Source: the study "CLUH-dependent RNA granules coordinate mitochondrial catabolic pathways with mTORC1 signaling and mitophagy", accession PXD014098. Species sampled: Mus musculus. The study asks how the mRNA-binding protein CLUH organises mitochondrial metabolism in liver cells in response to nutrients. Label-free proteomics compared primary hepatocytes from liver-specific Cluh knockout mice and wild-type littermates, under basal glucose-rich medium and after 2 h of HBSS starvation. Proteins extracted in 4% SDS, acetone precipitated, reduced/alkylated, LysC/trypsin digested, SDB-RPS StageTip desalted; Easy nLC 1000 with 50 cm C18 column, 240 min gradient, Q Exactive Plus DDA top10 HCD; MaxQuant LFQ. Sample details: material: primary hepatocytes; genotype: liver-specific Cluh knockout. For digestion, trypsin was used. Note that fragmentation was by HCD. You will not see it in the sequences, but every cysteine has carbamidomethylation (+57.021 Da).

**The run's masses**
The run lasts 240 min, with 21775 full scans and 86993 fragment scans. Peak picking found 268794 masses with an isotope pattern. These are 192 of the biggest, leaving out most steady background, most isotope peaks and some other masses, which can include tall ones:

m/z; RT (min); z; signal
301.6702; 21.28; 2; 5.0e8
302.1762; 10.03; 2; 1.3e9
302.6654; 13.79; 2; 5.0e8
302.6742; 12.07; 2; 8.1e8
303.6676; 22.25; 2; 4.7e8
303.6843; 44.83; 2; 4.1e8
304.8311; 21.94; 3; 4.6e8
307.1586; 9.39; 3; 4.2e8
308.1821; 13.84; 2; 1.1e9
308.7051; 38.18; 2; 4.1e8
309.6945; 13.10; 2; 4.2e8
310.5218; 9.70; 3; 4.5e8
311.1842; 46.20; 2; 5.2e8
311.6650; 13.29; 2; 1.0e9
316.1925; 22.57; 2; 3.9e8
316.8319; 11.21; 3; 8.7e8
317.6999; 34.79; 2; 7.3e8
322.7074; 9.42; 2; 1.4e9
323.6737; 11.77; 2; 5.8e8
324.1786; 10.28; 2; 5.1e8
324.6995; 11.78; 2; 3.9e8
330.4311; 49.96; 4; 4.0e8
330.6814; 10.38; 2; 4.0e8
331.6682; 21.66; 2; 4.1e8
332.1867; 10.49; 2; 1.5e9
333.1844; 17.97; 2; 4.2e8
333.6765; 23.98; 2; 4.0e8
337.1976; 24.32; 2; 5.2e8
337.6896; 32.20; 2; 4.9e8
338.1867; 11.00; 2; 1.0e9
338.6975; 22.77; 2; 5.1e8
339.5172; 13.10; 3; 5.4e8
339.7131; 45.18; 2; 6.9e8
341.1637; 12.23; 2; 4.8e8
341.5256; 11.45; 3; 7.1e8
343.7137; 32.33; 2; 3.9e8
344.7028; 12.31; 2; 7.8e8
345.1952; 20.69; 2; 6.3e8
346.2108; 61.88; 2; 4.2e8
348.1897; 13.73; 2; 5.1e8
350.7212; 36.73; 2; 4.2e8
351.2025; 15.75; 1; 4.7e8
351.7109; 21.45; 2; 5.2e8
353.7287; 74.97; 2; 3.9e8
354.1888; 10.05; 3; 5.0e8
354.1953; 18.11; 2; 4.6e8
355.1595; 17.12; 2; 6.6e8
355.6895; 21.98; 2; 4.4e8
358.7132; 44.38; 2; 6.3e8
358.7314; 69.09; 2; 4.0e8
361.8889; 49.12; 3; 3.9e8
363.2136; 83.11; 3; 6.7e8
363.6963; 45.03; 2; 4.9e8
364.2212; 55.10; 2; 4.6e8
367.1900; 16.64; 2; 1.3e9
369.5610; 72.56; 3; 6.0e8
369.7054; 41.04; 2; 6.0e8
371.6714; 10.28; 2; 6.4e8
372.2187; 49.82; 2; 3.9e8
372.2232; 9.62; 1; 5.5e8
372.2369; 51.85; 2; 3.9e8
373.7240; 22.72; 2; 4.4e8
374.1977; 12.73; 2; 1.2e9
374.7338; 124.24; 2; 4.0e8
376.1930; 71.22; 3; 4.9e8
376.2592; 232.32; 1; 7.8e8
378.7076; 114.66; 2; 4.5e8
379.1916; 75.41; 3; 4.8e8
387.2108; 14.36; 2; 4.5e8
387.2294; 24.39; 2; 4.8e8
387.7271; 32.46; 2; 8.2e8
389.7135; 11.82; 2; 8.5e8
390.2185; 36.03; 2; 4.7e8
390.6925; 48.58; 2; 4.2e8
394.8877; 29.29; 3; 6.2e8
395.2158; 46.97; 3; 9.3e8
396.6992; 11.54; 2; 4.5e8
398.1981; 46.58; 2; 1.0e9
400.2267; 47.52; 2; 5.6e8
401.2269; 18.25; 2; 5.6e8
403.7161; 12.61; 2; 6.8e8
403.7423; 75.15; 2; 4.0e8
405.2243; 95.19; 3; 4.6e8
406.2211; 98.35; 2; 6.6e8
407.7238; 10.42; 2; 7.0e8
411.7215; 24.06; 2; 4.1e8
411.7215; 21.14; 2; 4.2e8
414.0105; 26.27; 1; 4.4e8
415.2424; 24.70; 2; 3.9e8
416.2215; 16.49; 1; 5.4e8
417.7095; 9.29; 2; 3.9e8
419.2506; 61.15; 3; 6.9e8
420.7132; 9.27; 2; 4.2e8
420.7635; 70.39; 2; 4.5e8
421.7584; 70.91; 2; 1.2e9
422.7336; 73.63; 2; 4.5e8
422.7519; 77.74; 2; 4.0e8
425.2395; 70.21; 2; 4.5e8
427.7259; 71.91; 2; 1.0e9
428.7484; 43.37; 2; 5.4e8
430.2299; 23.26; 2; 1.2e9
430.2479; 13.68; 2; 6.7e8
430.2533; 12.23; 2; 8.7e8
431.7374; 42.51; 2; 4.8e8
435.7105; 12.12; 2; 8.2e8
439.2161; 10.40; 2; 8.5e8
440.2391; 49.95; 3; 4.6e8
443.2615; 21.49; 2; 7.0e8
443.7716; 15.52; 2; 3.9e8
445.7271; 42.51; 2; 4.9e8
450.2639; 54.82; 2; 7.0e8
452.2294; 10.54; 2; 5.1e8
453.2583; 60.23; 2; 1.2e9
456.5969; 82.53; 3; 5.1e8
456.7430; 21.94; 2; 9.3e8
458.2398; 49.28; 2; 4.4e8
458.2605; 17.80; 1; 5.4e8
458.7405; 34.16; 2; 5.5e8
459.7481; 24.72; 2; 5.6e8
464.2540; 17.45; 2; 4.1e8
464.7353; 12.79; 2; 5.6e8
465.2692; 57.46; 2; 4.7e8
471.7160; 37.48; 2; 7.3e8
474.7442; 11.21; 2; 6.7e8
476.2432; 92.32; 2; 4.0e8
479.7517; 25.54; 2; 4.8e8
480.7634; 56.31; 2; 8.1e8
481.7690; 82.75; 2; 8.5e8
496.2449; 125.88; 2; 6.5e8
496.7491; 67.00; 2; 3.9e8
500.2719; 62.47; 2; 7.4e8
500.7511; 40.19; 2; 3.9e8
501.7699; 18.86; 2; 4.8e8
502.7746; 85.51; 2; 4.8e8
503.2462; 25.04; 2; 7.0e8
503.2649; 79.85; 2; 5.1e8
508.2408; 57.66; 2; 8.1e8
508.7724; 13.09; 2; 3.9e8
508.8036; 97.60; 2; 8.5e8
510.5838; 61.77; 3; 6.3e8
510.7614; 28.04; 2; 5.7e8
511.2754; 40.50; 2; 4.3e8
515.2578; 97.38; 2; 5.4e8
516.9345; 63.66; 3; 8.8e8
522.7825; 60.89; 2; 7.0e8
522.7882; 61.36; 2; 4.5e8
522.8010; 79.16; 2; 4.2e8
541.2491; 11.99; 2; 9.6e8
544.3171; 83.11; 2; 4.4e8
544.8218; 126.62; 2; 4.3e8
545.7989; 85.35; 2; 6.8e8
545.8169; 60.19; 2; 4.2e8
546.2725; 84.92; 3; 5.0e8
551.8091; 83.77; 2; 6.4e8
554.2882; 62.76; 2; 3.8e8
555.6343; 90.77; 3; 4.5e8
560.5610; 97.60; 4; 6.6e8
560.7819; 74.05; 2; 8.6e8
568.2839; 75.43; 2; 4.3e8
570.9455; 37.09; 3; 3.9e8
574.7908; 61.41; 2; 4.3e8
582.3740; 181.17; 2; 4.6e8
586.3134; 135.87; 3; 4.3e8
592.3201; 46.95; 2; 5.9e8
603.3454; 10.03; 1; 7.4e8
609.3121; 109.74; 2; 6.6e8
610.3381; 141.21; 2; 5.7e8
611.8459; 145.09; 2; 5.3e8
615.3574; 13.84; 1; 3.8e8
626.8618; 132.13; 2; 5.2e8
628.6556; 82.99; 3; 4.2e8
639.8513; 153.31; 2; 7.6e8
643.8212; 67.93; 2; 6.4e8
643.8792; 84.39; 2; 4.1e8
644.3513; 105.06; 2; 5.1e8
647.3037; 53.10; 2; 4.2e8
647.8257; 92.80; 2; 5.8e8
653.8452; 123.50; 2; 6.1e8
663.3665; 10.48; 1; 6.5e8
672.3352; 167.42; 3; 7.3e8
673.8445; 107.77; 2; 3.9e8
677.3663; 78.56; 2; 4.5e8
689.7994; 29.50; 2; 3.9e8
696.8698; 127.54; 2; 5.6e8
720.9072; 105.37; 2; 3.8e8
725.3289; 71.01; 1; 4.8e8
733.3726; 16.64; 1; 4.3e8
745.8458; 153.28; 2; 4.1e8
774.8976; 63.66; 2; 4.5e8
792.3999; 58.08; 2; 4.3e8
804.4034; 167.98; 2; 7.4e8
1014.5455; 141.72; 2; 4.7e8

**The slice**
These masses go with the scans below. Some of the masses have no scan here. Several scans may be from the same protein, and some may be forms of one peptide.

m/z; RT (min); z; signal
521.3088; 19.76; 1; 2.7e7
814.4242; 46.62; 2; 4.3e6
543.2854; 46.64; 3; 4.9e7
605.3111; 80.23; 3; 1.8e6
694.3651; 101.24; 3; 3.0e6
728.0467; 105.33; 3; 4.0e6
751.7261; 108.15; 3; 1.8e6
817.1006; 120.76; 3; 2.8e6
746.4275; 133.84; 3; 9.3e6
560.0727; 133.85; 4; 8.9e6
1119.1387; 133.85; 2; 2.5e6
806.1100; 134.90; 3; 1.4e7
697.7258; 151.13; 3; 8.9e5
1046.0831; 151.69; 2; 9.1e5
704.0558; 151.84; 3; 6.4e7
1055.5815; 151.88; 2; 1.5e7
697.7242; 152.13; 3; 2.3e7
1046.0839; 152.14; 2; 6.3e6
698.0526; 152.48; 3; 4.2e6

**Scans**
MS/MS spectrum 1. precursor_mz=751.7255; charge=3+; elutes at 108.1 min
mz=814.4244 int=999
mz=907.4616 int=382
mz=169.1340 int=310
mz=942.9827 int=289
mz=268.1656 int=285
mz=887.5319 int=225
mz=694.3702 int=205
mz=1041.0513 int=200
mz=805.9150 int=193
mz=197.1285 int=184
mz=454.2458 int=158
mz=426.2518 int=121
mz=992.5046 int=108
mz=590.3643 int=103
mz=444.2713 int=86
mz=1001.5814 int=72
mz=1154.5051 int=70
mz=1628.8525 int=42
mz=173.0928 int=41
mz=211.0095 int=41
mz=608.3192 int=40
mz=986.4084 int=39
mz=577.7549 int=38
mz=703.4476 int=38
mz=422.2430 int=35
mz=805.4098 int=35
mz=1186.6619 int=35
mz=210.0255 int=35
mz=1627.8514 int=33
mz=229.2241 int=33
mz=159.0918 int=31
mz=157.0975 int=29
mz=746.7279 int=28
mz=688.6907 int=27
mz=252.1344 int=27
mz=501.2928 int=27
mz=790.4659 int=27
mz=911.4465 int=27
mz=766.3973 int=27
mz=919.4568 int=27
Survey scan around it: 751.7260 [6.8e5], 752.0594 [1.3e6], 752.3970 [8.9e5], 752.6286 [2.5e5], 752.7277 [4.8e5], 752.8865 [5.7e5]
Possible identities:
- ATPVAWPSQEGQNPSLSSIRK, confident, 99%
Source protein: Carbamoyl-phosphate synthase [ammonia], mitochondrial (Cps1, Q8C196)
Identified fragments: 814.4244 is y15++; 907.4616 is y16++; 169.1340 is internal-PV-CO; 942.9827 is y17++; 268.1656 is internal-PVA; 887.5319 is y8+; 694.3702 is y19+++; 1041.0513 is y19++; 805.9150 is y15-NH3++; 197.1285 is internal-PV; 454.2458 is internal-PVAW; 992.5046 is y18++; 590.3643 is y5+; 444.2713 is y8++; 1001.5814 is y9+; 1628.8525 is y15+ M+1; 173.0928 is b2+; 608.3192 is b6-H2O+; 703.4476 is y6+; 422.2430 is b5-H2O+; 805.4098 is y15-H2O++; 1186.6619 is y11+; 1627.8514 is y15+; 159.0918 is Imm-W; 252.1344 is b3-H2O+; 501.2928 is y9++

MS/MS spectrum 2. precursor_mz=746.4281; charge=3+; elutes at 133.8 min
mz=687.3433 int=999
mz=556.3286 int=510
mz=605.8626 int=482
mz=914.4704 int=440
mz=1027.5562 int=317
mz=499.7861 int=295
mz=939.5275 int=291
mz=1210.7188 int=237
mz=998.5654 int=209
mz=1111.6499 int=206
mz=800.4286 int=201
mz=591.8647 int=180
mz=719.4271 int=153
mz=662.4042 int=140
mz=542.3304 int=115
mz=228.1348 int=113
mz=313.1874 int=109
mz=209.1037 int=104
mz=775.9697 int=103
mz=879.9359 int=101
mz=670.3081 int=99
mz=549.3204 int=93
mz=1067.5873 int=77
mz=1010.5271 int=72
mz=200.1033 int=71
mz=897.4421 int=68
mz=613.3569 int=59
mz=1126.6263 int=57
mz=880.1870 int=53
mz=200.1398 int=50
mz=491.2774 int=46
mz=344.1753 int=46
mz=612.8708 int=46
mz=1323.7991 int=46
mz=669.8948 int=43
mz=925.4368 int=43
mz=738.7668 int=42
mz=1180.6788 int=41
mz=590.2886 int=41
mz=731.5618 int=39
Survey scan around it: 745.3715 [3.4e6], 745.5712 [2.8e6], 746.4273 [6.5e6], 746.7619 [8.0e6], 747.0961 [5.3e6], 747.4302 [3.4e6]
Possible identities:
- KLIRDGSIDLVINLPNNNTK, fairly confident, 90%
Source protein: Carbamoyl-phosphate synthase [ammonia], mitochondrial (Cps1, Q8C196)
Identified fragments: 687.3433 is y6+; 556.3286 is b10++; 605.8626 is b11++; 914.4704 is y8+; 1027.5562 is y9+; 499.7861 is b9++; 1210.7188 is b11+; 998.5654 is b9+; 1111.6499 is b10+; 800.4286 is y7+; 719.4271 is b13++; 662.4042 is b12++; 228.1348 is internal-IN; 775.9697 is b14++; 1010.5271 is y9-NH3+; 897.4421 is y8-NH3+; 1126.6263 is y10+; 200.1398 is internal-IN-CO; 491.2774 is b9-NH3++; 344.1753 is y6++; 1323.7991 is b12+; 590.2886 is y5+

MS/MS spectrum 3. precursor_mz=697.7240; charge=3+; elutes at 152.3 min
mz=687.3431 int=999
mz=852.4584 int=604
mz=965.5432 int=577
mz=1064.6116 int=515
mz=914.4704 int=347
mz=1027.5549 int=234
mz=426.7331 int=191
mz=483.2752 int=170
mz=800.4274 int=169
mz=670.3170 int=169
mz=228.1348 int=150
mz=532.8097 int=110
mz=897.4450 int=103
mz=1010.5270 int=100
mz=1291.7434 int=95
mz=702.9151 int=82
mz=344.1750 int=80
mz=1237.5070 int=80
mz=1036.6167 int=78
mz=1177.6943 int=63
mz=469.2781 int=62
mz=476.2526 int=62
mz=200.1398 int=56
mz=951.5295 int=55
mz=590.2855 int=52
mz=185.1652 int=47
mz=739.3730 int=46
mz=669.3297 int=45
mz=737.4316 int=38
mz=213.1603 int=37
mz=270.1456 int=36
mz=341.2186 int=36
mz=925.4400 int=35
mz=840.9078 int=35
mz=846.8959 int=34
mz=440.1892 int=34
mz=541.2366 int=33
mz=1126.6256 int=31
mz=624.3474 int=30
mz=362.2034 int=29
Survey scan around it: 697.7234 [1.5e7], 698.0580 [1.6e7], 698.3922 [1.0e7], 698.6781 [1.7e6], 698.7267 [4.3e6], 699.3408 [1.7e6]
Relative to scan 2, this peptide measures about 146.11 Da lighter. The peaks in common include scan 2's y5+, y6+, y6++, y7+, y8+, y9+ and y10+. Shifted by that mass, divided by the ion's charge: scan 2's b9+ to 852.4584 (b8+ here), b9++ to 426.7331 (b8++ here), b10+ to 965.5432 (b9+ here), b10++ to 483.2752 (b9++ here), b11+ to 1064.6116 (b10+ here).
Possible identities:
- LIRD[Dehydrated]GSIDLVINLPNNNTK, tentative, 55%
- LIRDGS[Dehydrated]IDLVINLPNNNTK, doubtful, 20%
- LIRDGSID[Dehydrated]LVINLPNNNTK, doubtful, 10%
The fragments leave the site open.
Source protein: Carbamoyl-phosphate synthase [ammonia], mitochondrial (Cps1, Q8C196)
Identified fragments for the leading candidate: 687.3431 is y6+; 852.4584 is b8+; 965.5432 is b9+; 1064.6116 is b10+; 914.4704 is y8+; 1027.5549 is y9+; 426.7331 is b8++; 483.2752 is b9++; 800.4274 is y7+; 670.3170 is y6-NH3+; 228.1348 is internal-IN; 532.8097 is b10++; 897.4450 is y8-NH3+; 1010.5270 is y9-NH3+; 1291.7434 is b12+; 702.9151 is b13++; 344.1750 is y6++; 1036.6167 is a10+; 1177.6943 is b11+; 200.1398 is internal-IN-CO; 590.2855 is y5+; 185.1652 is internal-LV-CO; 669.3297 is y6-H2O+; 737.4316 is b7+; 213.1603 is internal-LV; 341.2186 is internal-INL; 440.1892 is internal-PNNN; 541.2366 is internal-PNNNT; 1126.6256 is y10+; 624.3474 is b6+; 362.2034 is y3+

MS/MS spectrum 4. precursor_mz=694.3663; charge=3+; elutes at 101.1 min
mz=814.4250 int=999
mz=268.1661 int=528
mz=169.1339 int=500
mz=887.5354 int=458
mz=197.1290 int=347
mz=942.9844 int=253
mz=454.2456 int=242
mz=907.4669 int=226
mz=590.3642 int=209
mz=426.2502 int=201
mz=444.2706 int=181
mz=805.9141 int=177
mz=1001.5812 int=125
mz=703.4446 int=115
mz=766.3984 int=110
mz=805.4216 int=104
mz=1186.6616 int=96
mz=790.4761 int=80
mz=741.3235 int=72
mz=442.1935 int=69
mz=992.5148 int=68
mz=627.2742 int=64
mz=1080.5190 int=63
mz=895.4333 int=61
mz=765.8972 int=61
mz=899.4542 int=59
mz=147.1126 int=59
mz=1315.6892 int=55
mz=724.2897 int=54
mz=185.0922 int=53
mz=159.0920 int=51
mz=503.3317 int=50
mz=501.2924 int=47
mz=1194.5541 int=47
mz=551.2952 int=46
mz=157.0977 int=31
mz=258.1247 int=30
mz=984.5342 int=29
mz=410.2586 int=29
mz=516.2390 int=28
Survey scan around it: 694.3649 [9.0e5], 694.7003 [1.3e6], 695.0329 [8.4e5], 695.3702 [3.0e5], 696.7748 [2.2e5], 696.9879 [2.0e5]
Relative to scan 1, the neutral mass is about 172.08 Da lighter. The peaks in common include that scan's y8++, y9+, y9++, y11+, y15++, y16++, y17++ and y18++.
Possible identities:
- PVAWPSQEGQNPSLSSIRK, confident, 99%
Source protein: Carbamoyl-phosphate synthase [ammonia], mitochondrial (Cps1, Q8C196)
Identified fragments: 814.4250 is y15++; 268.1661 is b3+; 169.1339 is a2+; 887.5354 is y8+; 197.1290 is b2+; 942.9844 is y17++; 454.2456 is b4+; 907.4669 is y16++; 590.3642 is y5+; 426.2502 is a4+; 444.2706 is y8++; 805.9141 is y15-NH3++; 1001.5812 is y9+; 703.4446 is y6+; 766.3984 is b7+; 805.4216 is y15-H2O++; 1186.6616 is y11+; 790.4761 is y7+; 442.1935 is internal-PSQE; 992.5148 is y18++; 627.2742 is internal-PSQEGQ; 1080.5190 is b10+; 895.4333 is b8+; 765.8972 is y14++; 147.1126 is y1+; 1315.6892 is y12+; 185.0922 is internal-PS; 159.0920 is Imm-W; 503.3317 is y4+; 501.2924 is y9++; 1194.5541 is b11+; 551.2952 is b5+; 157.0977 is internal-PS-CO; 258.1247 is internal-AW; 984.5342 is y9-NH3+

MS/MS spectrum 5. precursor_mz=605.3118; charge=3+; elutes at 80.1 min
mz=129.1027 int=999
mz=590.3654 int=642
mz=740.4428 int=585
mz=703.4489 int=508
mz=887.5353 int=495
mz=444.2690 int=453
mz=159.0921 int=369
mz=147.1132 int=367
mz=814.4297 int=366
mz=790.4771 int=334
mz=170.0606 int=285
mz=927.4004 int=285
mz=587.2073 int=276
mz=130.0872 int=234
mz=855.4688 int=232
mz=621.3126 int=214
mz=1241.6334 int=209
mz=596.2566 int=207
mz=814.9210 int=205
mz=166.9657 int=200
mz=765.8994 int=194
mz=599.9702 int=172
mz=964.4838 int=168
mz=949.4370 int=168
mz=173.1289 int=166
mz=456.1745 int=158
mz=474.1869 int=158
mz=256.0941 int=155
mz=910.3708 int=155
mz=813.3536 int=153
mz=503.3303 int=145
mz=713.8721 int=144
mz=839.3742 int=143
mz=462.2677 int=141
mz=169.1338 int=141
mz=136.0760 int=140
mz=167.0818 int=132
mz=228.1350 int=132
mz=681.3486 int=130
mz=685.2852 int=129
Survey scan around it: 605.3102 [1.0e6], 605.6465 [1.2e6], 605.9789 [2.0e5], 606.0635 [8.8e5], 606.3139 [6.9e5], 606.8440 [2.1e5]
Against scan 4, this peptide measures about 267.16 Da lighter. Shared peaks include that scan's y4+, y5+, y6+, y7+, y8+, y8++, y14++ and y15++. Moved by the same mass: scan 4's b10+ to 813.3536 (b7+ here), b11+ to 927.4004 (b8+ here).
Possible identities:
- WPSQEGQNPSLSSIRK, confident, 99%
Source protein: Carbamoyl-phosphate synthase [ammonia], mitochondrial (Cps1, Q8C196)
Identified fragments: 129.1027 is y1-H2O+; 590.3654 is y5+; 703.4489 is y6+; 887.5353 is y8+; 444.2690 is y8++; 159.0921 is Imm-W; 147.1132 is y1+; 814.4297 is y15++; 790.4771 is y7+; 927.4004 is b8+; 130.0872 is y1-NH3+; 765.8994 is y14++; 910.3708 is b8-NH3+; 813.3536 is b7+; 503.3303 is y4+; 713.8721 is y13-NH3++; 685.2852 is b6+

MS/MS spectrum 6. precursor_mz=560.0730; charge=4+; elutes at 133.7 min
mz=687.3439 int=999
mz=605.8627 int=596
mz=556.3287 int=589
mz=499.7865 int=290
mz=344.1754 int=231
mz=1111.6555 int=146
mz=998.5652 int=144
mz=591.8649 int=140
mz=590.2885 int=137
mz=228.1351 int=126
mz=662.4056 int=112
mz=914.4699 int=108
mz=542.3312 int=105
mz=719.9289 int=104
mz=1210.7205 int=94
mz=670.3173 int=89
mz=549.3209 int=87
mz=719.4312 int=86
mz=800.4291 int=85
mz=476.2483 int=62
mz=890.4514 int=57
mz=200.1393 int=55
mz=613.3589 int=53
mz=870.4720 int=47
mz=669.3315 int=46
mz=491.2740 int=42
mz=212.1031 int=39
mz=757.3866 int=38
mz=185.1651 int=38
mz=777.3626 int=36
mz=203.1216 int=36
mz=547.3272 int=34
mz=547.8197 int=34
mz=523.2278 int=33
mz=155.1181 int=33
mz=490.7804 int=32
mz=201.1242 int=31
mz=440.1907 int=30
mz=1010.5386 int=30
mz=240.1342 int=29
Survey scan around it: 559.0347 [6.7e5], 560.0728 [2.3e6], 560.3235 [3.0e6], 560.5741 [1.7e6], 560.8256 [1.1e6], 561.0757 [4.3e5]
The same neutral mass as scan 2, at another charge and at about the same time. Recurring here: that scan's b11++, b12++, b13++, y5+, y6+, y6++, y7+ and y8+.
Possible identities:
- KLIRDGSIDLVINLPNNNTK, fairly confident, 90%
Source protein: Carbamoyl-phosphate synthase [ammonia], mitochondrial (Cps1, Q8C196)
Identified fragments: 687.3439 is y6+; 605.8627 is b11++; 556.3287 is b10++; 499.7865 is b9++; 344.1754 is y6++; 1111.6555 is b10+; 998.5652 is b9+; 590.2885 is y5+; 228.1351 is internal-IN; 662.4056 is b12++; 914.4699 is y8+; 719.9289 is b13++ M+1; 1210.7205 is b11+; 670.3173 is y6-NH3+; 719.4312 is b13++; 800.4291 is y7+; 476.2483 is y4+; 200.1393 is internal-IN-CO; 669.3315 is y6-H2O+; 491.2740 is b9-NH3++; 212.1031 is internal-PN; 547.3272 is b10-H2O++; 547.8197 is b10-NH3++; 490.7804 is b9-H2O++; 201.1242 is internal-SI; 440.1907 is internal-PNNN; 1010.5386 is y9-NH3+

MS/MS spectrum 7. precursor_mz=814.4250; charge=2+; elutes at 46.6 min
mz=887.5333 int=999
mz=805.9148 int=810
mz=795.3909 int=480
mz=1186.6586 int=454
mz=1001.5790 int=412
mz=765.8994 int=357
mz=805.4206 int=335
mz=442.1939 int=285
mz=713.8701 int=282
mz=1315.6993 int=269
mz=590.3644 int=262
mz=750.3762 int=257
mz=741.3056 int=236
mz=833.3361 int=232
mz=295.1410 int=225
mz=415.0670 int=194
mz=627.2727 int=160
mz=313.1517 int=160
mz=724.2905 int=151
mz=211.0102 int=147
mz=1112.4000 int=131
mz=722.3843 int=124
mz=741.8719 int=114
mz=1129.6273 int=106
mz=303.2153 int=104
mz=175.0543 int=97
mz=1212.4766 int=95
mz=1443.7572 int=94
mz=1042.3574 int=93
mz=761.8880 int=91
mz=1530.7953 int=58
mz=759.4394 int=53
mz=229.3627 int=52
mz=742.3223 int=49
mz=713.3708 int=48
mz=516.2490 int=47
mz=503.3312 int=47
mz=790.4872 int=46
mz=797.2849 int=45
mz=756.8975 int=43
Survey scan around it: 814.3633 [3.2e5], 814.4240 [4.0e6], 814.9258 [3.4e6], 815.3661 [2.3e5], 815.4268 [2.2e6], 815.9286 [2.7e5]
Compared with scan 5, the neutral mass is about 186.08 Da lighter. Recurring here: scan 5's y4+, y5+, y7+, y8+ and y14++. Shifted by that mass: scan 5's b7+ to 627.2727 (b6+ here).
Possible identities:
- PSQEGQNPSLSSIRK, confident, 99%
Source protein: Carbamoyl-phosphate synthase [ammonia], mitochondrial (Cps1, Q8C196)
Identified fragments: 887.5333 is y8+; 805.9148 is prec-NH3++; 1186.6586 is y11+; 1001.5790 is y9+; 765.8994 is y14++; 805.4206 is prec-H2O++; 442.1939 is b4+; 713.8701 is y13-NH3++; 1315.6993 is y12+; 590.3644 is y5+; 295.1410 is b3-H2O+; 627.2727 is b6+; 313.1517 is b3+; 724.2905 is b7-NH3+; 722.3843 is y13++; 1129.6273 is y10+; 303.2153 is y2+; 1443.7572 is y13+; 1530.7953 is y14+; 713.3708 is y13-H2O++; 503.3312 is y4+; 790.4872 is y7+; 756.8975 is y14-H2O++

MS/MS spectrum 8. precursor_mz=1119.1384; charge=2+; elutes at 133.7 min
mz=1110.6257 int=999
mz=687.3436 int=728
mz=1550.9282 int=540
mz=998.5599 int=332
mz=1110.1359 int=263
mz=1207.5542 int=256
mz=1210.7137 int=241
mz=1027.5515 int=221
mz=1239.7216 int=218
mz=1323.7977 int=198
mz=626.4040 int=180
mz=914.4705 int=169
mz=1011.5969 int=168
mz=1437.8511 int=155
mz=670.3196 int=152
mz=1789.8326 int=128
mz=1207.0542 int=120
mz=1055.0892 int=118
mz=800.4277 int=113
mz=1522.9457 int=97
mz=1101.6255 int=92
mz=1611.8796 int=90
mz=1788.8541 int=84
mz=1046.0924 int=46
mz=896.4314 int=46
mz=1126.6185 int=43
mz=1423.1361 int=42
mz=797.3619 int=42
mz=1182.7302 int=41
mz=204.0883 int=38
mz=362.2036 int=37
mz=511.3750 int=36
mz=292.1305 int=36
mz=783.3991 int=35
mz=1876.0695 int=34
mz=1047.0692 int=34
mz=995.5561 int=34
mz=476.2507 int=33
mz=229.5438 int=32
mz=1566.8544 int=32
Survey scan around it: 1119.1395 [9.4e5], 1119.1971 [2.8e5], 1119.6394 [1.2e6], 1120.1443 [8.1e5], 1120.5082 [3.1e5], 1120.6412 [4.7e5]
The same neutral mass as scan 2, in a different charge state and at about the same time. Recurring here: scan 2's b9+, b11+, b12+, y6+, y7+, y8+, y9+ and y10+.
Possible identities:
- KLIRDGSIDLVINLPNNNTK, confident, 99%
Source protein: Carbamoyl-phosphate synthase [ammonia], mitochondrial (Cps1, Q8C196)
Identified fragments: 1110.6257 is prec-NH3++; 687.3436 is y6+; 1550.9282 is b14+; 998.5599 is b9+; 1110.1359 is prec-H2O++; 1210.7137 is b11+; 1027.5515 is y9+; 1239.7216 is y11+; 1323.7977 is b12+; 626.4040 is b5+; 914.4705 is y8+; 1437.8511 is b13+; 670.3196 is y6-NH3+; 1055.0892 is y19++; 800.4277 is y7+; 1611.8796 is y15+; 1046.0924 is b19++; 1126.6185 is y10+; 1182.7302 is a11+; 362.2036 is y3+; 511.3750 is b4+; 783.3991 is y7-NH3+; 1876.0695 is b17+; 995.5561 is b18++; 476.2507 is y4+

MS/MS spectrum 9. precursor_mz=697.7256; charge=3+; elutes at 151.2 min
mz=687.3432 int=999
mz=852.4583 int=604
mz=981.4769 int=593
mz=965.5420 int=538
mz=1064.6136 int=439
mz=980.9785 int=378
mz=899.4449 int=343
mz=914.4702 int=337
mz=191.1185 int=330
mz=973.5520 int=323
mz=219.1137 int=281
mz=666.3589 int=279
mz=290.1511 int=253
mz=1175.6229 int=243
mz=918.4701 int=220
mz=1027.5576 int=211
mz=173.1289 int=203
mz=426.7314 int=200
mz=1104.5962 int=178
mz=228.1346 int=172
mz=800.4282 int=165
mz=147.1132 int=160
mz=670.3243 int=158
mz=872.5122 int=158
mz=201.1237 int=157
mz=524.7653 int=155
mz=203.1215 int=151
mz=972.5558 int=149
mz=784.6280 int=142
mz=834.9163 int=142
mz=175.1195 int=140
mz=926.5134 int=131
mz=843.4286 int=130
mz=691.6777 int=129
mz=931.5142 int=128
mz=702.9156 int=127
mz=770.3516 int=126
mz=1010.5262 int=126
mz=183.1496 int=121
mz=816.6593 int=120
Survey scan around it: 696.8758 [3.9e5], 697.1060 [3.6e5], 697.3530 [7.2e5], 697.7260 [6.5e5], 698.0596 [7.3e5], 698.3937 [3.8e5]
Possible identities:
- LIRDGSID[Dehydrated]LVINLPNNNTK, doubtful, 15%
- LIRD[Dehydrated]GSIDLVINLPNNNTK, doubtful, 15%
- LIRDGS[Dehydrated]IDLVINLPNNNTK, doubtful, 5%
The fragments leave the site open.
Source protein: Carbamoyl-phosphate synthase [ammonia], mitochondrial (Cps1, Q8C196), if the peptide is right
Identified fragments for the leading candidate: 687.3432 is y6+; 852.4583 is b8+; 965.5420 is b9+; 1064.6136 is b10+; 914.4702 is y8+; 1027.5576 is y9+; 173.1289 is internal-SI-CO; 426.7314 is b8++; 228.1346 is internal-IN; 800.4282 is y7+; 147.1132 is y1+; 201.1237 is internal-SI; 702.9156 is b13++; 1010.5262 is y9-NH3+

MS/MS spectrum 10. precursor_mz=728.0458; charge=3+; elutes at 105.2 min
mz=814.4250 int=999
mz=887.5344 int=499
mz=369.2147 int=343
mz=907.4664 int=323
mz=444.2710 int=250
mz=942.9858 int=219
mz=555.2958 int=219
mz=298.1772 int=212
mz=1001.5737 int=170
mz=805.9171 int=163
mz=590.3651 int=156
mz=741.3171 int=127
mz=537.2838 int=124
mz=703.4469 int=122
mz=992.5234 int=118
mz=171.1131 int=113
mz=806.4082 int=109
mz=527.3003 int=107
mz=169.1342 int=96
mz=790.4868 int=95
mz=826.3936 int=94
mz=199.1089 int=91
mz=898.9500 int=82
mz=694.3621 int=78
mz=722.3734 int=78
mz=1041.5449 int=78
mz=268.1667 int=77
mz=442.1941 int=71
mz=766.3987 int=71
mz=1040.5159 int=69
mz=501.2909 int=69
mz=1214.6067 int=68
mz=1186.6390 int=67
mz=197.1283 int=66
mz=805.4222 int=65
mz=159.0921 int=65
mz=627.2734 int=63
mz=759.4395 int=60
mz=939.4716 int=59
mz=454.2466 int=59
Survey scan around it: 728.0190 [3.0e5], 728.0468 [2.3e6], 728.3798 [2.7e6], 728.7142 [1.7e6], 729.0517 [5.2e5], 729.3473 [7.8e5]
Against scan 1, the neutral mass is about 71.04 Da lighter. Shared peaks include that scan's y8++, y9+, y9++, y15++, y16++, y17++, y18++ and y19+++.
Possible identities:
- TPVAWPSQEGQNPSLSSIRK, confident, 99%
Source protein: Carbamoyl-phosphate synthase [ammonia], mitochondrial (Cps1, Q8C196)
Identified fragments: 814.4250 is y15++; 887.5344 is y8+; 369.2147 is b4+; 907.4664 is y16++; 444.2710 is y8++; 942.9858 is y17++; 555.2958 is b5+; 298.1772 is b3+; 1001.5737 is y9+; 805.9171 is y15-NH3++; 590.3651 is y5+; 537.2838 is b5-H2O+; 703.4469 is y6+; 992.5234 is y18++; 171.1131 is a2+; 527.3003 is a5+; 169.1342 is internal-PV-CO; 790.4868 is y7+; 199.1089 is b2+; 898.9500 is y16-NH3++; 694.3621 is y19+++; 268.1667 is internal-PVA; 442.1941 is internal-PSQE; 501.2909 is y9++; 197.1283 is internal-PV; 805.4222 is y15-H2O++; 159.0921 is Imm-W; 627.2734 is internal-PSQEGQ; 454.2466 is internal-PVAW

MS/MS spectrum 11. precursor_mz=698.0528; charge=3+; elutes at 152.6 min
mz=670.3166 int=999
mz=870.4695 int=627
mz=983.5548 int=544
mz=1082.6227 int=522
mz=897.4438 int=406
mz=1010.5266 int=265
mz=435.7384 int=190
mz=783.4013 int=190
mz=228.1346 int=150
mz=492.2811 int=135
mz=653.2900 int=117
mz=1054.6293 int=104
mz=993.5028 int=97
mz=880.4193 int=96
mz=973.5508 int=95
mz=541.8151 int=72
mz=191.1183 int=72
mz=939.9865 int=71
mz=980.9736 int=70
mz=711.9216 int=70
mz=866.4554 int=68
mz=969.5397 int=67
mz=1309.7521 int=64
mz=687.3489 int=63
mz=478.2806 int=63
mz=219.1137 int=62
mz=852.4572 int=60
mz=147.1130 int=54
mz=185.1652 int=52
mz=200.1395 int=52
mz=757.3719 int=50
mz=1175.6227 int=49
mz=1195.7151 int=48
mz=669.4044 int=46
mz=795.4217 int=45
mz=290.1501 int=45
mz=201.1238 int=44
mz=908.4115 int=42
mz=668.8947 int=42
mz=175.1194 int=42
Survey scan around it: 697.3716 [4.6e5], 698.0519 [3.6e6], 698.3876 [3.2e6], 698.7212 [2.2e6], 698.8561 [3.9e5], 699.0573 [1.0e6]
Possible identities:
- LIRDGSIDLVINLPN[Ammonia-loss]NNTK, doubtful, 15%
- LIRDGSIDLVINLPNN[Ammonia-loss]NTK, doubtful, 15%
- LIRDGSIDLVINLPNNN[Ammonia-loss]TK, doubtful, 15%
The fragments leave the site open.
Source protein: Carbamoyl-phosphate synthase [ammonia], mitochondrial (Cps1, Q8C196), if the peptide is right
Identified fragments for the leading candidate: 670.3166 is y6+; 870.4695 is b8+; 983.5548 is b9+; 1082.6227 is b10+; 897.4438 is y8+; 1010.5266 is y9+; 435.7384 is b8++; 783.4013 is y7+; 228.1346 is internal-IN; 492.2811 is b9++; 653.2900 is y6-NH3+; 1054.6293 is a10+; 993.5028 is y9-NH3+; 880.4193 is y8-NH3+; 541.8151 is b10++; 711.9216 is b13++; 1309.7521 is b12+; 852.4572 is b8-H2O+; 147.1130 is y1+; 200.1395 is internal-IN-CO; 1195.7151 is b11+; 201.1238 is internal-SI

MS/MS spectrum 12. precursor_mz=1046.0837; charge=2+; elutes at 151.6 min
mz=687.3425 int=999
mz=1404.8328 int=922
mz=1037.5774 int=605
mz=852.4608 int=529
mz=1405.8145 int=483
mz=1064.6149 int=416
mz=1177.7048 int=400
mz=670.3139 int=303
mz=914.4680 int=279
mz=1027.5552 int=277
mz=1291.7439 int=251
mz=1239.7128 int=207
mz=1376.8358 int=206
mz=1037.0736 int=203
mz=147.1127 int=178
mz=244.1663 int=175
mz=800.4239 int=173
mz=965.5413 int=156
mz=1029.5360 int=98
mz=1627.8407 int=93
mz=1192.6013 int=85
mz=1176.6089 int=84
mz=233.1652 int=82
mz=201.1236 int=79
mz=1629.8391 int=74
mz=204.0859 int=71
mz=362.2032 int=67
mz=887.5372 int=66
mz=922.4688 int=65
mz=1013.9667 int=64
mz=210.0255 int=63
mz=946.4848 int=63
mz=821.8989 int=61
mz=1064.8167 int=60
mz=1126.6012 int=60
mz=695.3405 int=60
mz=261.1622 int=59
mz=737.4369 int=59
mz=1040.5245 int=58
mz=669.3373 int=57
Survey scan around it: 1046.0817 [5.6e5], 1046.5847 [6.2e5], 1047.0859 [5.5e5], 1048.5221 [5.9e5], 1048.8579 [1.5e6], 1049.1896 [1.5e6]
Compared with scan 8, the neutral mass is about 146.11 Da lighter. Shared peaks include that scan's y3+, y6+, y7+, y8+, y9+, y10+ and y11+. Moved by the same mass: scan 8's b9+ to 852.4608 (b8+ here), b11+ to 1064.6149 (b10+ here), b12+ to 1177.7048 (b11+ here), b13+ to 1291.7439 (b12+ here), b14+ to 1404.8328 (b13+ here).
Possible identities:
- LIRD[Dehydrated]GSIDLVINLPNNNTK, tentative, 55%
- LIRDGS[Dehydrated]IDLVINLPNNNTK, doubtful, 20%
- LIRDGSID[Dehydrated]LVINLPNNNTK, doubtful, 10%
The fragments leave the site open.
Source protein: Carbamoyl-phosphate synthase [ammonia], mitochondrial (Cps1, Q8C196)
Identified fragments for the leading candidate: 687.3425 is y6+; 1404.8328 is b13+; 1037.5774 is prec-NH3++; 852.4608 is b8+; 1064.6149 is b10+; 1177.7048 is b11+; 670.3139 is y6-NH3+; 914.4680 is y8+; 1027.5552 is y9+; 1291.7439 is b12+; 1239.7128 is y11+; 1376.8358 is a13+; 1037.0736 is prec-H2O++; 147.1127 is y1+; 800.4239 is y7+; 965.5413 is b9+; 201.1236 is internal-SI; 362.2032 is y3+; 1126.6012 is y10+; 737.4369 is b7+; 669.3373 is y6-H2O+

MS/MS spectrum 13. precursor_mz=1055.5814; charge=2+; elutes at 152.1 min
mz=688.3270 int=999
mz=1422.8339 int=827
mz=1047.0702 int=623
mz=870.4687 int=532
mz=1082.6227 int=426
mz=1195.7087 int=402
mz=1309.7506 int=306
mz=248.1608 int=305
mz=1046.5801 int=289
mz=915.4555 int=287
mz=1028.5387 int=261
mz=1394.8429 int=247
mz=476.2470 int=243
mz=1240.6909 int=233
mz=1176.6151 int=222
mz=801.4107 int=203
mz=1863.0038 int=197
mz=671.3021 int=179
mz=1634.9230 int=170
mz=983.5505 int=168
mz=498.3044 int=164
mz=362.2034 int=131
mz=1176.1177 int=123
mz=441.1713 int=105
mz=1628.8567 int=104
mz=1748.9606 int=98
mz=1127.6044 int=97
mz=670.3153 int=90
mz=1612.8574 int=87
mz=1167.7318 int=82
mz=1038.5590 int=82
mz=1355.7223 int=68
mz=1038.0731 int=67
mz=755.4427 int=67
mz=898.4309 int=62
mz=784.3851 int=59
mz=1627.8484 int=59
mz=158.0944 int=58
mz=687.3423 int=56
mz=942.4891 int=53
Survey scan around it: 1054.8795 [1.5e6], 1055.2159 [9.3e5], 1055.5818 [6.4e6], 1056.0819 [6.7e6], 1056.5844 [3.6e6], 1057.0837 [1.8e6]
Relative to scan 8, the neutral mass is about 127.11 Da lighter. The peaks in common include that scan's y3+ and y4+. Shifted by that mass: scan 8's b17+ to 1748.9606 (b16+ here).
Possible identities:
- LIRDGSIDLVINLPN[Deamidated]NNTK, fairly confident, 95%
Source protein: Carbamoyl-phosphate synthase [ammonia], mitochondrial (Cps1, Q8C196)
Identified fragments: 688.3270 is y6+; 1422.8339 is b13+; 1047.0702 is prec-NH3++; 870.4687 is b8+; 1082.6227 is b10+; 1195.7087 is b11+; 1309.7506 is b12+; 248.1608 is y2+; 1046.5801 is prec-H2O++; 915.4555 is y8+; 1028.5387 is y9+; 1394.8429 is a13+; 476.2470 is y4+; 1240.6909 is y11+; 801.4107 is y7+; 1863.0038 is b17+; 671.3021 is y6-NH3+; 1634.9230 is b15+; 983.5505 is b9+; 498.3044 is b4+; 362.2034 is y3+; 441.1713 is internal-PN[Deamidated]NN; 1748.9606 is b16+; 1127.6044 is y10+; 670.3153 is y6-H2O+; 1612.8574 is y15+; 1355.7223 is y12+; 755.4427 is b7+; 898.4309 is y8-NH3+; 784.3851 is y7-NH3+; 942.4891 is y17++

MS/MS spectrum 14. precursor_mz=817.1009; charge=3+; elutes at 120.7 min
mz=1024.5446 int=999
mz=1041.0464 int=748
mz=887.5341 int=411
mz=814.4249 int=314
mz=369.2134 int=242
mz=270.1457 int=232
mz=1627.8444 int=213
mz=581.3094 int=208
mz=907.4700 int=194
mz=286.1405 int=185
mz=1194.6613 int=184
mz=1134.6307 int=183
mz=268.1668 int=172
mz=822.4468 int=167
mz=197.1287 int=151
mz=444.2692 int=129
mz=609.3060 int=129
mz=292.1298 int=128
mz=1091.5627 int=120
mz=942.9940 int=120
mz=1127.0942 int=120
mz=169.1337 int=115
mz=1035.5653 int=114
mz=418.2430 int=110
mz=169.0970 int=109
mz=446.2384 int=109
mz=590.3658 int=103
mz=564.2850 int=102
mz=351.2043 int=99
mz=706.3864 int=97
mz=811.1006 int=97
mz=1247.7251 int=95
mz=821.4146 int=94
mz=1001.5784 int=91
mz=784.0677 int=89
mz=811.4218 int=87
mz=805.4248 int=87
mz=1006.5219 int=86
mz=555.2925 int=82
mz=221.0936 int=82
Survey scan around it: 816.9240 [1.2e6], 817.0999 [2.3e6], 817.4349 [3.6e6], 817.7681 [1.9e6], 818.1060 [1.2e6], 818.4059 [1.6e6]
Compared with scan 1, this peptide measures about 196.13 Da heavier. Shared peaks include scan 1's y8+, y8++, y9+, y15+, y15++, y16++, y17++ and y19++. Moved by the same mass: scan 1's b2+ to 369.2134 (b4+ here).
Possible identities:
- VPATPVAWPSQEGQNPSLSSIRK, fairly confident, 90%
Source protein: Carbamoyl-phosphate synthase [ammonia], mitochondrial (Cps1, Q8C196)
Identified fragments: 1041.0464 is y19++; 887.5341 is y8+; 814.4249 is y15++; 369.2134 is b4+; 270.1457 is internal-PAT; 1627.8444 is y15+; 907.4700 is y16++; 268.1668 is b3+; 822.4468 is b8+; 197.1287 is b2+; 444.2692 is y8++; 1091.5627 is y20++; 942.9940 is y17++; 1127.0942 is y21++; 169.1337 is a2+; 169.0970 is internal-PA; 590.3658 is y5+; 351.2043 is b4-H2O+; 811.1006 is prec-H2O+++; 1001.5784 is y9+; 811.4218 is prec-NH3+++; 805.4248 is y15-H2O++; 1006.5219 is b10+

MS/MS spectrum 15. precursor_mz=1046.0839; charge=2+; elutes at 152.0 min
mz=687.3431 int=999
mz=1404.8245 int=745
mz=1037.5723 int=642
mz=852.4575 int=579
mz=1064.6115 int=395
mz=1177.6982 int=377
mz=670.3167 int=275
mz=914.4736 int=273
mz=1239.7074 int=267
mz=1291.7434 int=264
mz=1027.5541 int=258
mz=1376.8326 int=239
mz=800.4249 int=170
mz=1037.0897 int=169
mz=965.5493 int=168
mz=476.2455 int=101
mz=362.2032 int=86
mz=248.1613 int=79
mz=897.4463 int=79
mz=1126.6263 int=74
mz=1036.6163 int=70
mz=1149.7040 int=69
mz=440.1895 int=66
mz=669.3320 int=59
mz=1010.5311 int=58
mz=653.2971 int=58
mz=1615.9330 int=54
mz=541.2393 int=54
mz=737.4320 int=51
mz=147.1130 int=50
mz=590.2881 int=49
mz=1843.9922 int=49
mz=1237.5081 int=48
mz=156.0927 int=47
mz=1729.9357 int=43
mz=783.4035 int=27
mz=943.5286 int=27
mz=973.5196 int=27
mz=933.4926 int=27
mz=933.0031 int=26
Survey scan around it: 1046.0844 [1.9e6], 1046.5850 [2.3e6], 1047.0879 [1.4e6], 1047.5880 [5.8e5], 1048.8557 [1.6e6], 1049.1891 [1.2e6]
Relative to scan 13, this peptide measures about 18.99 Da lighter. Shared peaks include that scan's y2+, y3+ and y4+. Shifted by that mass, divided by the ion's charge: scan 13's b15+ to 1615.9330, b16+ to 1729.9357, b17+ to 1843.9922, y17++ to 933.0031.
Possible identities:
- LIRD[Dehydrated]GSIDLVINLPNNNTK, tentative, 55%
- LIRDGS[Dehydrated]IDLVINLPNNNTK, doubtful, 20%
- LIRDGSID[Dehydrated]LVINLPNNNTK, doubtful, 10%
The fragments leave the site open.
Source protein: Carbamoyl-phosphate synthase [ammonia], mitochondrial (Cps1, Q8C196)
Identified fragments for the leading candidate: 687.3431 is y6+; 1404.8245 is b13+; 1037.5723 is prec-NH3++; 852.4575 is b8+; 1064.6115 is b10+; 1177.6982 is b11+; 670.3167 is y6-NH3+; 914.4736 is y8+; 1239.7074 is y11+; 1291.7434 is b12+; 1027.5541 is y9+; 1376.8326 is a13+; 800.4249 is y7+; 1037.0897 is prec-H2O++; 965.5493 is b9+; 476.2455 is y4+; 362.2032 is y3+; 248.1613 is y2+; 897.4463 is y8-NH3+; 1126.6263 is y10+; 1036.6163 is a10+; 1149.7040 is a11+; 440.1895 is internal-PNNN; 669.3320 is y6-H2O+; 1010.5311 is y9-NH3+; 1615.9330 is b15+; 541.2393 is internal-PNNNT; 737.4320 is b7+; 147.1130 is y1+; 590.2881 is y5+; 1843.9922 is b17+; 1729.9357 is b16+; 783.4035 is y7-NH3+; 933.0031 is y17++

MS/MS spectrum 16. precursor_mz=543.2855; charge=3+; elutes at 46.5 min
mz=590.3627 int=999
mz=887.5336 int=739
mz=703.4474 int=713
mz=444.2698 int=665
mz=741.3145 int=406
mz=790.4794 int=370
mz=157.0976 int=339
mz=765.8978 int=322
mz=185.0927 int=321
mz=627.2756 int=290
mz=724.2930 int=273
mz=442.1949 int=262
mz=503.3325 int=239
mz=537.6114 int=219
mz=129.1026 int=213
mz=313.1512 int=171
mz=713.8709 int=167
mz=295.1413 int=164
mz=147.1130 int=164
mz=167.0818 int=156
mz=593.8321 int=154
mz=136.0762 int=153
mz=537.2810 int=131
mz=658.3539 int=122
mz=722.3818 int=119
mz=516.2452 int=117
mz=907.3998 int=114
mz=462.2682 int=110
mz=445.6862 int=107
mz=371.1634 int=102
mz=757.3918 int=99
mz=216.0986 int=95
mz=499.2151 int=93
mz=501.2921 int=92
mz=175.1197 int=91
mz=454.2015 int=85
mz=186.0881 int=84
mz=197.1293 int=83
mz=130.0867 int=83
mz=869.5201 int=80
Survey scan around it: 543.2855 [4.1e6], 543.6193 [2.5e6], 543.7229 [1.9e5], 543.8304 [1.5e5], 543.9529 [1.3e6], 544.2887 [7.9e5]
The same neutral mass as scan 7, in a different charge state and at about the same time. Recurring here: that scan's b4+, b6+, y4+, y5+, y7+, y8+, y13++ and y14++.
Possible identities:
- PSQEGQNPSLSSIRK, confident, 99%
Source protein: Carbamoyl-phosphate synthase [ammonia], mitochondrial (Cps1, Q8C196)
Identified fragments: 590.3627 is y5+; 887.5336 is y8+; 703.4474 is y6+; 444.2698 is y8++; 741.3145 is b7+; 790.4794 is y7+; 157.0976 is a2+; 765.8978 is y14++; 185.0927 is b2+; 627.2756 is b6+; 724.2930 is b7-NH3+; 442.1949 is b4+; 503.3325 is y4+; 537.6114 is prec-NH3+++; 129.1026 is y1-H2O+; 313.1512 is b3+; 713.8709 is y13-NH3++; 295.1413 is b3-H2O+; 147.1130 is y1+; 167.0818 is b2-H2O+; 593.8321 is y11++; 537.2810 is prec-H2O+++; 658.3539 is y12++; 722.3818 is y13++; 907.3998 is b9-H2O+; 757.3918 is y14-NH3++; 216.0986 is internal-SQ; 499.2151 is b5+; 501.2921 is y9++; 186.0881 is internal-GQ; 130.0867 is y1-NH3+; 869.5201 is y8-H2O+

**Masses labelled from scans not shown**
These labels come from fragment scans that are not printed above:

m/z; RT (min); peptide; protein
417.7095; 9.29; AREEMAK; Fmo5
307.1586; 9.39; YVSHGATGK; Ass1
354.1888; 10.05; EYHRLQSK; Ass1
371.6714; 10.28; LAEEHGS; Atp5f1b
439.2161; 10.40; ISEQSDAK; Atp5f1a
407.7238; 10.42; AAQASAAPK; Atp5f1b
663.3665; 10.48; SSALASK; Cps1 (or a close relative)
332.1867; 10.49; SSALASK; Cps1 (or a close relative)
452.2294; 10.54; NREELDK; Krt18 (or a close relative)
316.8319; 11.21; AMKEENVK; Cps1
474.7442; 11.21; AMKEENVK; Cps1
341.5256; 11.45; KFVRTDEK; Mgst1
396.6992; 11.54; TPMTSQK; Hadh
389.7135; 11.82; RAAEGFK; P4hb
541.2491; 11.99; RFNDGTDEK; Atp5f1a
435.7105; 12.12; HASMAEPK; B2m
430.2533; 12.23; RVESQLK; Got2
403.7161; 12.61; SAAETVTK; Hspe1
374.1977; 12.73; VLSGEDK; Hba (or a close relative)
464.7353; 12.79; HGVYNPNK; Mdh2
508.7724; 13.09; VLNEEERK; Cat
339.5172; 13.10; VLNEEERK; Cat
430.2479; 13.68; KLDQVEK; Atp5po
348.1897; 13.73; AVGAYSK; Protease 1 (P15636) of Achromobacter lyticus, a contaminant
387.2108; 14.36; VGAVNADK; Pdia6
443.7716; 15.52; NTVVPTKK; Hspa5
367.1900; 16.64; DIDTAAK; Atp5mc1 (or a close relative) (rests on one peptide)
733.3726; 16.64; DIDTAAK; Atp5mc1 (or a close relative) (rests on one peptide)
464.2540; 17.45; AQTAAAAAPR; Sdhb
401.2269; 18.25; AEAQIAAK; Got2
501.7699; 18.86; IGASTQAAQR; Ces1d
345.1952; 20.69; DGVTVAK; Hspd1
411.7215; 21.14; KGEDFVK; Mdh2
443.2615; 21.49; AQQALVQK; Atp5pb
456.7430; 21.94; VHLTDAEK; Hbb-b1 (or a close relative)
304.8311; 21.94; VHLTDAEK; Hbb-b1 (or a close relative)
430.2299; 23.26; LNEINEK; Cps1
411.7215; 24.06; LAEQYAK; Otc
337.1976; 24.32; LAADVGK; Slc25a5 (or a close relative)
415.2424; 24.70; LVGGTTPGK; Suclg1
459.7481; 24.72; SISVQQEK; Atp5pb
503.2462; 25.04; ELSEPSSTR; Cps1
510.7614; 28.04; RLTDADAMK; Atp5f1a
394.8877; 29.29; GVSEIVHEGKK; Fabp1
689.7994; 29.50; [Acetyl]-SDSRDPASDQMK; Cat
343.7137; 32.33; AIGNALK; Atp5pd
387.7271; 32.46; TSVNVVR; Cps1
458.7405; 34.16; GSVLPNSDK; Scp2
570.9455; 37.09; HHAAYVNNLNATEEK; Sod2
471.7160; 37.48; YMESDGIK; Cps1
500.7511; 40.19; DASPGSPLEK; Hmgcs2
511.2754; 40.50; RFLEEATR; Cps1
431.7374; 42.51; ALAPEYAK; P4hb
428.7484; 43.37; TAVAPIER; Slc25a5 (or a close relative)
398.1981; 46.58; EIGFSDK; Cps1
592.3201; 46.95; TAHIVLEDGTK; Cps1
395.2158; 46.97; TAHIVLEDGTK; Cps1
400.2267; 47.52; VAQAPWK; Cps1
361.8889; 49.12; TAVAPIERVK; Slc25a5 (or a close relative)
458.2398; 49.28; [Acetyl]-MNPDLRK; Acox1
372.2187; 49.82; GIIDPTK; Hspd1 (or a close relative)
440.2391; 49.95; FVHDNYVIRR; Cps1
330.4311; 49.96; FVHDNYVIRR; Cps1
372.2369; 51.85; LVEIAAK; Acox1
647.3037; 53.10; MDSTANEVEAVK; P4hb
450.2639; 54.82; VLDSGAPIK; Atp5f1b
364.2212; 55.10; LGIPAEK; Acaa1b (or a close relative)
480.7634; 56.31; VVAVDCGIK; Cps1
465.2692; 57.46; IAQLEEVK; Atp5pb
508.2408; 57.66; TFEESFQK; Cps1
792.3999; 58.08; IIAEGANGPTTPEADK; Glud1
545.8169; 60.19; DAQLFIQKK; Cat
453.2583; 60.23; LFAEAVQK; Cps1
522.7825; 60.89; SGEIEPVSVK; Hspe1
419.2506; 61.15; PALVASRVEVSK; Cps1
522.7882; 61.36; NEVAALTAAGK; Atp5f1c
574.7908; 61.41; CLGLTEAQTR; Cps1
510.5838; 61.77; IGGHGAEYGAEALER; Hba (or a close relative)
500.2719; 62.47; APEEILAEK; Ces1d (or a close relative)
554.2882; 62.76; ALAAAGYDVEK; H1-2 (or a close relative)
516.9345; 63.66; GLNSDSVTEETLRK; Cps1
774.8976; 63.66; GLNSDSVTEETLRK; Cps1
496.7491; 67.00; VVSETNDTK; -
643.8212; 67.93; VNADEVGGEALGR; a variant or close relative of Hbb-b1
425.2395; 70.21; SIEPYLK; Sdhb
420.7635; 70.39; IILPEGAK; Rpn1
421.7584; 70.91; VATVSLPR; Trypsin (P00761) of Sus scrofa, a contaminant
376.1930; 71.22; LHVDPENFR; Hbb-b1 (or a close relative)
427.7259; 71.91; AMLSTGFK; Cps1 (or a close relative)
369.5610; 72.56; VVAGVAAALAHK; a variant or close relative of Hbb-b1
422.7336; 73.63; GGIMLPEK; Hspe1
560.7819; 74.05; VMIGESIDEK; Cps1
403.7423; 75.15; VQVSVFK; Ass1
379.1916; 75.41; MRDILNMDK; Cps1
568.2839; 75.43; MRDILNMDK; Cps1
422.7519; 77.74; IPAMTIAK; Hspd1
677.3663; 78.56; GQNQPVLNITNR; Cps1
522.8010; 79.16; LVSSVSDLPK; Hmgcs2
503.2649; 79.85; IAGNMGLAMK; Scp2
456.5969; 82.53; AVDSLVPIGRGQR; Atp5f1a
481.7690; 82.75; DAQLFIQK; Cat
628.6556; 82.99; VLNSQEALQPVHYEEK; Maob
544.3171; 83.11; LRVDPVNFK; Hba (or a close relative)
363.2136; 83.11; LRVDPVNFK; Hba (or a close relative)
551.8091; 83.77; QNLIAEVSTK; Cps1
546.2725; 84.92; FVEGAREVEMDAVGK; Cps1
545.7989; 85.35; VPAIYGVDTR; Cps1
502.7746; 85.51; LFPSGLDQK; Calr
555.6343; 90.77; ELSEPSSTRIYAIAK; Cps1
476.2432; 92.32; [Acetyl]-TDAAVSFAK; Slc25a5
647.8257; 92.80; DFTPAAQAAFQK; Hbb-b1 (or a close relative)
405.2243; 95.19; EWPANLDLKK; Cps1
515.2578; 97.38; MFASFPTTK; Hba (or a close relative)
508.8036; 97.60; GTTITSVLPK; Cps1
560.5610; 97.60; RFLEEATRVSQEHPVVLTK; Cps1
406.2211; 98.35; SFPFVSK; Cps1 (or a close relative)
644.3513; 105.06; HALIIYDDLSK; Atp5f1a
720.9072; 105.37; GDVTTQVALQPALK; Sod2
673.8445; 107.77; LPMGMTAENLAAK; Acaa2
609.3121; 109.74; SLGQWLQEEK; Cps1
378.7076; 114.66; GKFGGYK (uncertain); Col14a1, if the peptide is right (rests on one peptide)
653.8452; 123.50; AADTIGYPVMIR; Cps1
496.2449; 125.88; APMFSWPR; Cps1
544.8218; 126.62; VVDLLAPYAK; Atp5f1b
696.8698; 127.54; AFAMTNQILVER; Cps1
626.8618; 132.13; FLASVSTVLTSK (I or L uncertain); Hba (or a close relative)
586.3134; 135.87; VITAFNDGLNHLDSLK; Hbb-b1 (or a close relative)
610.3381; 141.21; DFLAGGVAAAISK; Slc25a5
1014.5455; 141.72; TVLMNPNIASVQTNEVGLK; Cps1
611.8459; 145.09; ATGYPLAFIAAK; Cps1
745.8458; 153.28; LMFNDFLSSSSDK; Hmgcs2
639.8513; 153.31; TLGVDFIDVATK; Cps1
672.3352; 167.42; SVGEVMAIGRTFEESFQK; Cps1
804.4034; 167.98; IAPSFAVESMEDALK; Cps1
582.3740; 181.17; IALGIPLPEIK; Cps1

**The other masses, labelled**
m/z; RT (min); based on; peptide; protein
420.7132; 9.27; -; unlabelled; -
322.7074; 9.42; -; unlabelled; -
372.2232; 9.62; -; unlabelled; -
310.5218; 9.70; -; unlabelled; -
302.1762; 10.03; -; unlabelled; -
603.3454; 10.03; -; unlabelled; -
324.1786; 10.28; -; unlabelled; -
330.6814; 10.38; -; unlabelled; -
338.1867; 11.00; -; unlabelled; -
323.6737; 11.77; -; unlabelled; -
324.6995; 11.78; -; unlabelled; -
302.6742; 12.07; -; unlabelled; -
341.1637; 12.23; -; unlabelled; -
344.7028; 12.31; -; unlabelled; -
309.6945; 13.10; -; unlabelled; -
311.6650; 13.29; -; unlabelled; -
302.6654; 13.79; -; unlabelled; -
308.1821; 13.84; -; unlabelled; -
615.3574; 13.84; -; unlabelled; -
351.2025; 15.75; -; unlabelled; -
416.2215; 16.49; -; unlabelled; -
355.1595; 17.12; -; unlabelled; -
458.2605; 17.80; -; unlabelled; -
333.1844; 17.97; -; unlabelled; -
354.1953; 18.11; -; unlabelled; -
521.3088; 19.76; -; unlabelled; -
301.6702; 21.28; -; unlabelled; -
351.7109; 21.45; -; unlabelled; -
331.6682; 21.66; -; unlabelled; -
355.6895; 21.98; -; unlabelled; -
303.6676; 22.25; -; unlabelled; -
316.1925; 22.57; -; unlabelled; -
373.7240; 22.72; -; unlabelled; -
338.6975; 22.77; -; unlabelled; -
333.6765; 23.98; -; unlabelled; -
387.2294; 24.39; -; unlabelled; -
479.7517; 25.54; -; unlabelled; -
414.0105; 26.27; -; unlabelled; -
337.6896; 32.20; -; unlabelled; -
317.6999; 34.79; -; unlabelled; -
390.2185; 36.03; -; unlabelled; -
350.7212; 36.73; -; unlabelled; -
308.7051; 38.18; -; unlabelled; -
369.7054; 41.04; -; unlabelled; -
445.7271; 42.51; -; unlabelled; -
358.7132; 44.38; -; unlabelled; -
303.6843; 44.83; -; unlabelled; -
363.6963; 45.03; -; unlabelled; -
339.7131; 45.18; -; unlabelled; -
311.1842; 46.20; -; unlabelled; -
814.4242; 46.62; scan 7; PSQEGQNPSLSSIRK; Cps1
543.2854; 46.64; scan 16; PSQEGQNPSLSSIRK; Cps1
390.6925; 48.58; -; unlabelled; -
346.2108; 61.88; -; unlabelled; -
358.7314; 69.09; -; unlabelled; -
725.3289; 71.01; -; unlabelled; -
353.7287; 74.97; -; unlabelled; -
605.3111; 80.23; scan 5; WPSQEGQNPSLSSIRK; Cps1
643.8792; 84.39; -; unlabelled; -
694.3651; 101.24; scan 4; PVAWPSQEGQNPSLSSIRK; Cps1
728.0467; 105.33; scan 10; TPVAWPSQEGQNPSLSSIRK; Cps1
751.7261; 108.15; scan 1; ATPVAWPSQEGQNPSLSSIRK; Cps1
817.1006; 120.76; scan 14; VPATPVAWPSQEGQNPSLSSIRK; Cps1
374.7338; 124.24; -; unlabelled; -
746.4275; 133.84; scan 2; KLIRDGSIDLVINLPNNNTK; Cps1
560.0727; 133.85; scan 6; KLIRDGSIDLVINLPNNNTK; Cps1
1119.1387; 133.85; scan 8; KLIRDGSIDLVINLPNNNTK; Cps1
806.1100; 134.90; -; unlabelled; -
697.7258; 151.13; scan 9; LIRDGSID[Dehydrated]LVINLPNNNTK (only a guess); Cps1, if the peptide is right
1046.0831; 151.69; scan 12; LIRD[Dehydrated]GSIDLVINLPNNNTK (site uncertain); Cps1
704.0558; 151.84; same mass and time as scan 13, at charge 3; LIRDGSIDLVINLPN[Deamidated]NNTK; Cps1
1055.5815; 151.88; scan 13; LIRDGSIDLVINLPN[Deamidated]NNTK; Cps1
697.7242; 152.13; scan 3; LIRD[Dehydrated]GSIDLVINLPNNNTK (site uncertain); Cps1
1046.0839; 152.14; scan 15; LIRD[Dehydrated]GSIDLVINLPNNNTK (site uncertain); Cps1
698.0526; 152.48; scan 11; LIRDGSIDLVINLPN[Ammonia-loss]NNTK (only a guess); Cps1, if the peptide is right
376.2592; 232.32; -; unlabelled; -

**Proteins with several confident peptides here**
- Scans 1, 2, 3, 4, 5, 6, 7, 8, 10, 12, 13, 14, 15 and 16: 8 peptides of Carbamoyl-phosphate synthase [ammonia], mitochondrial (Cps1, Q8C196). These scans cover residues 1403-1444 of its 1500 residues. Scans 9 and 11 may belong here too.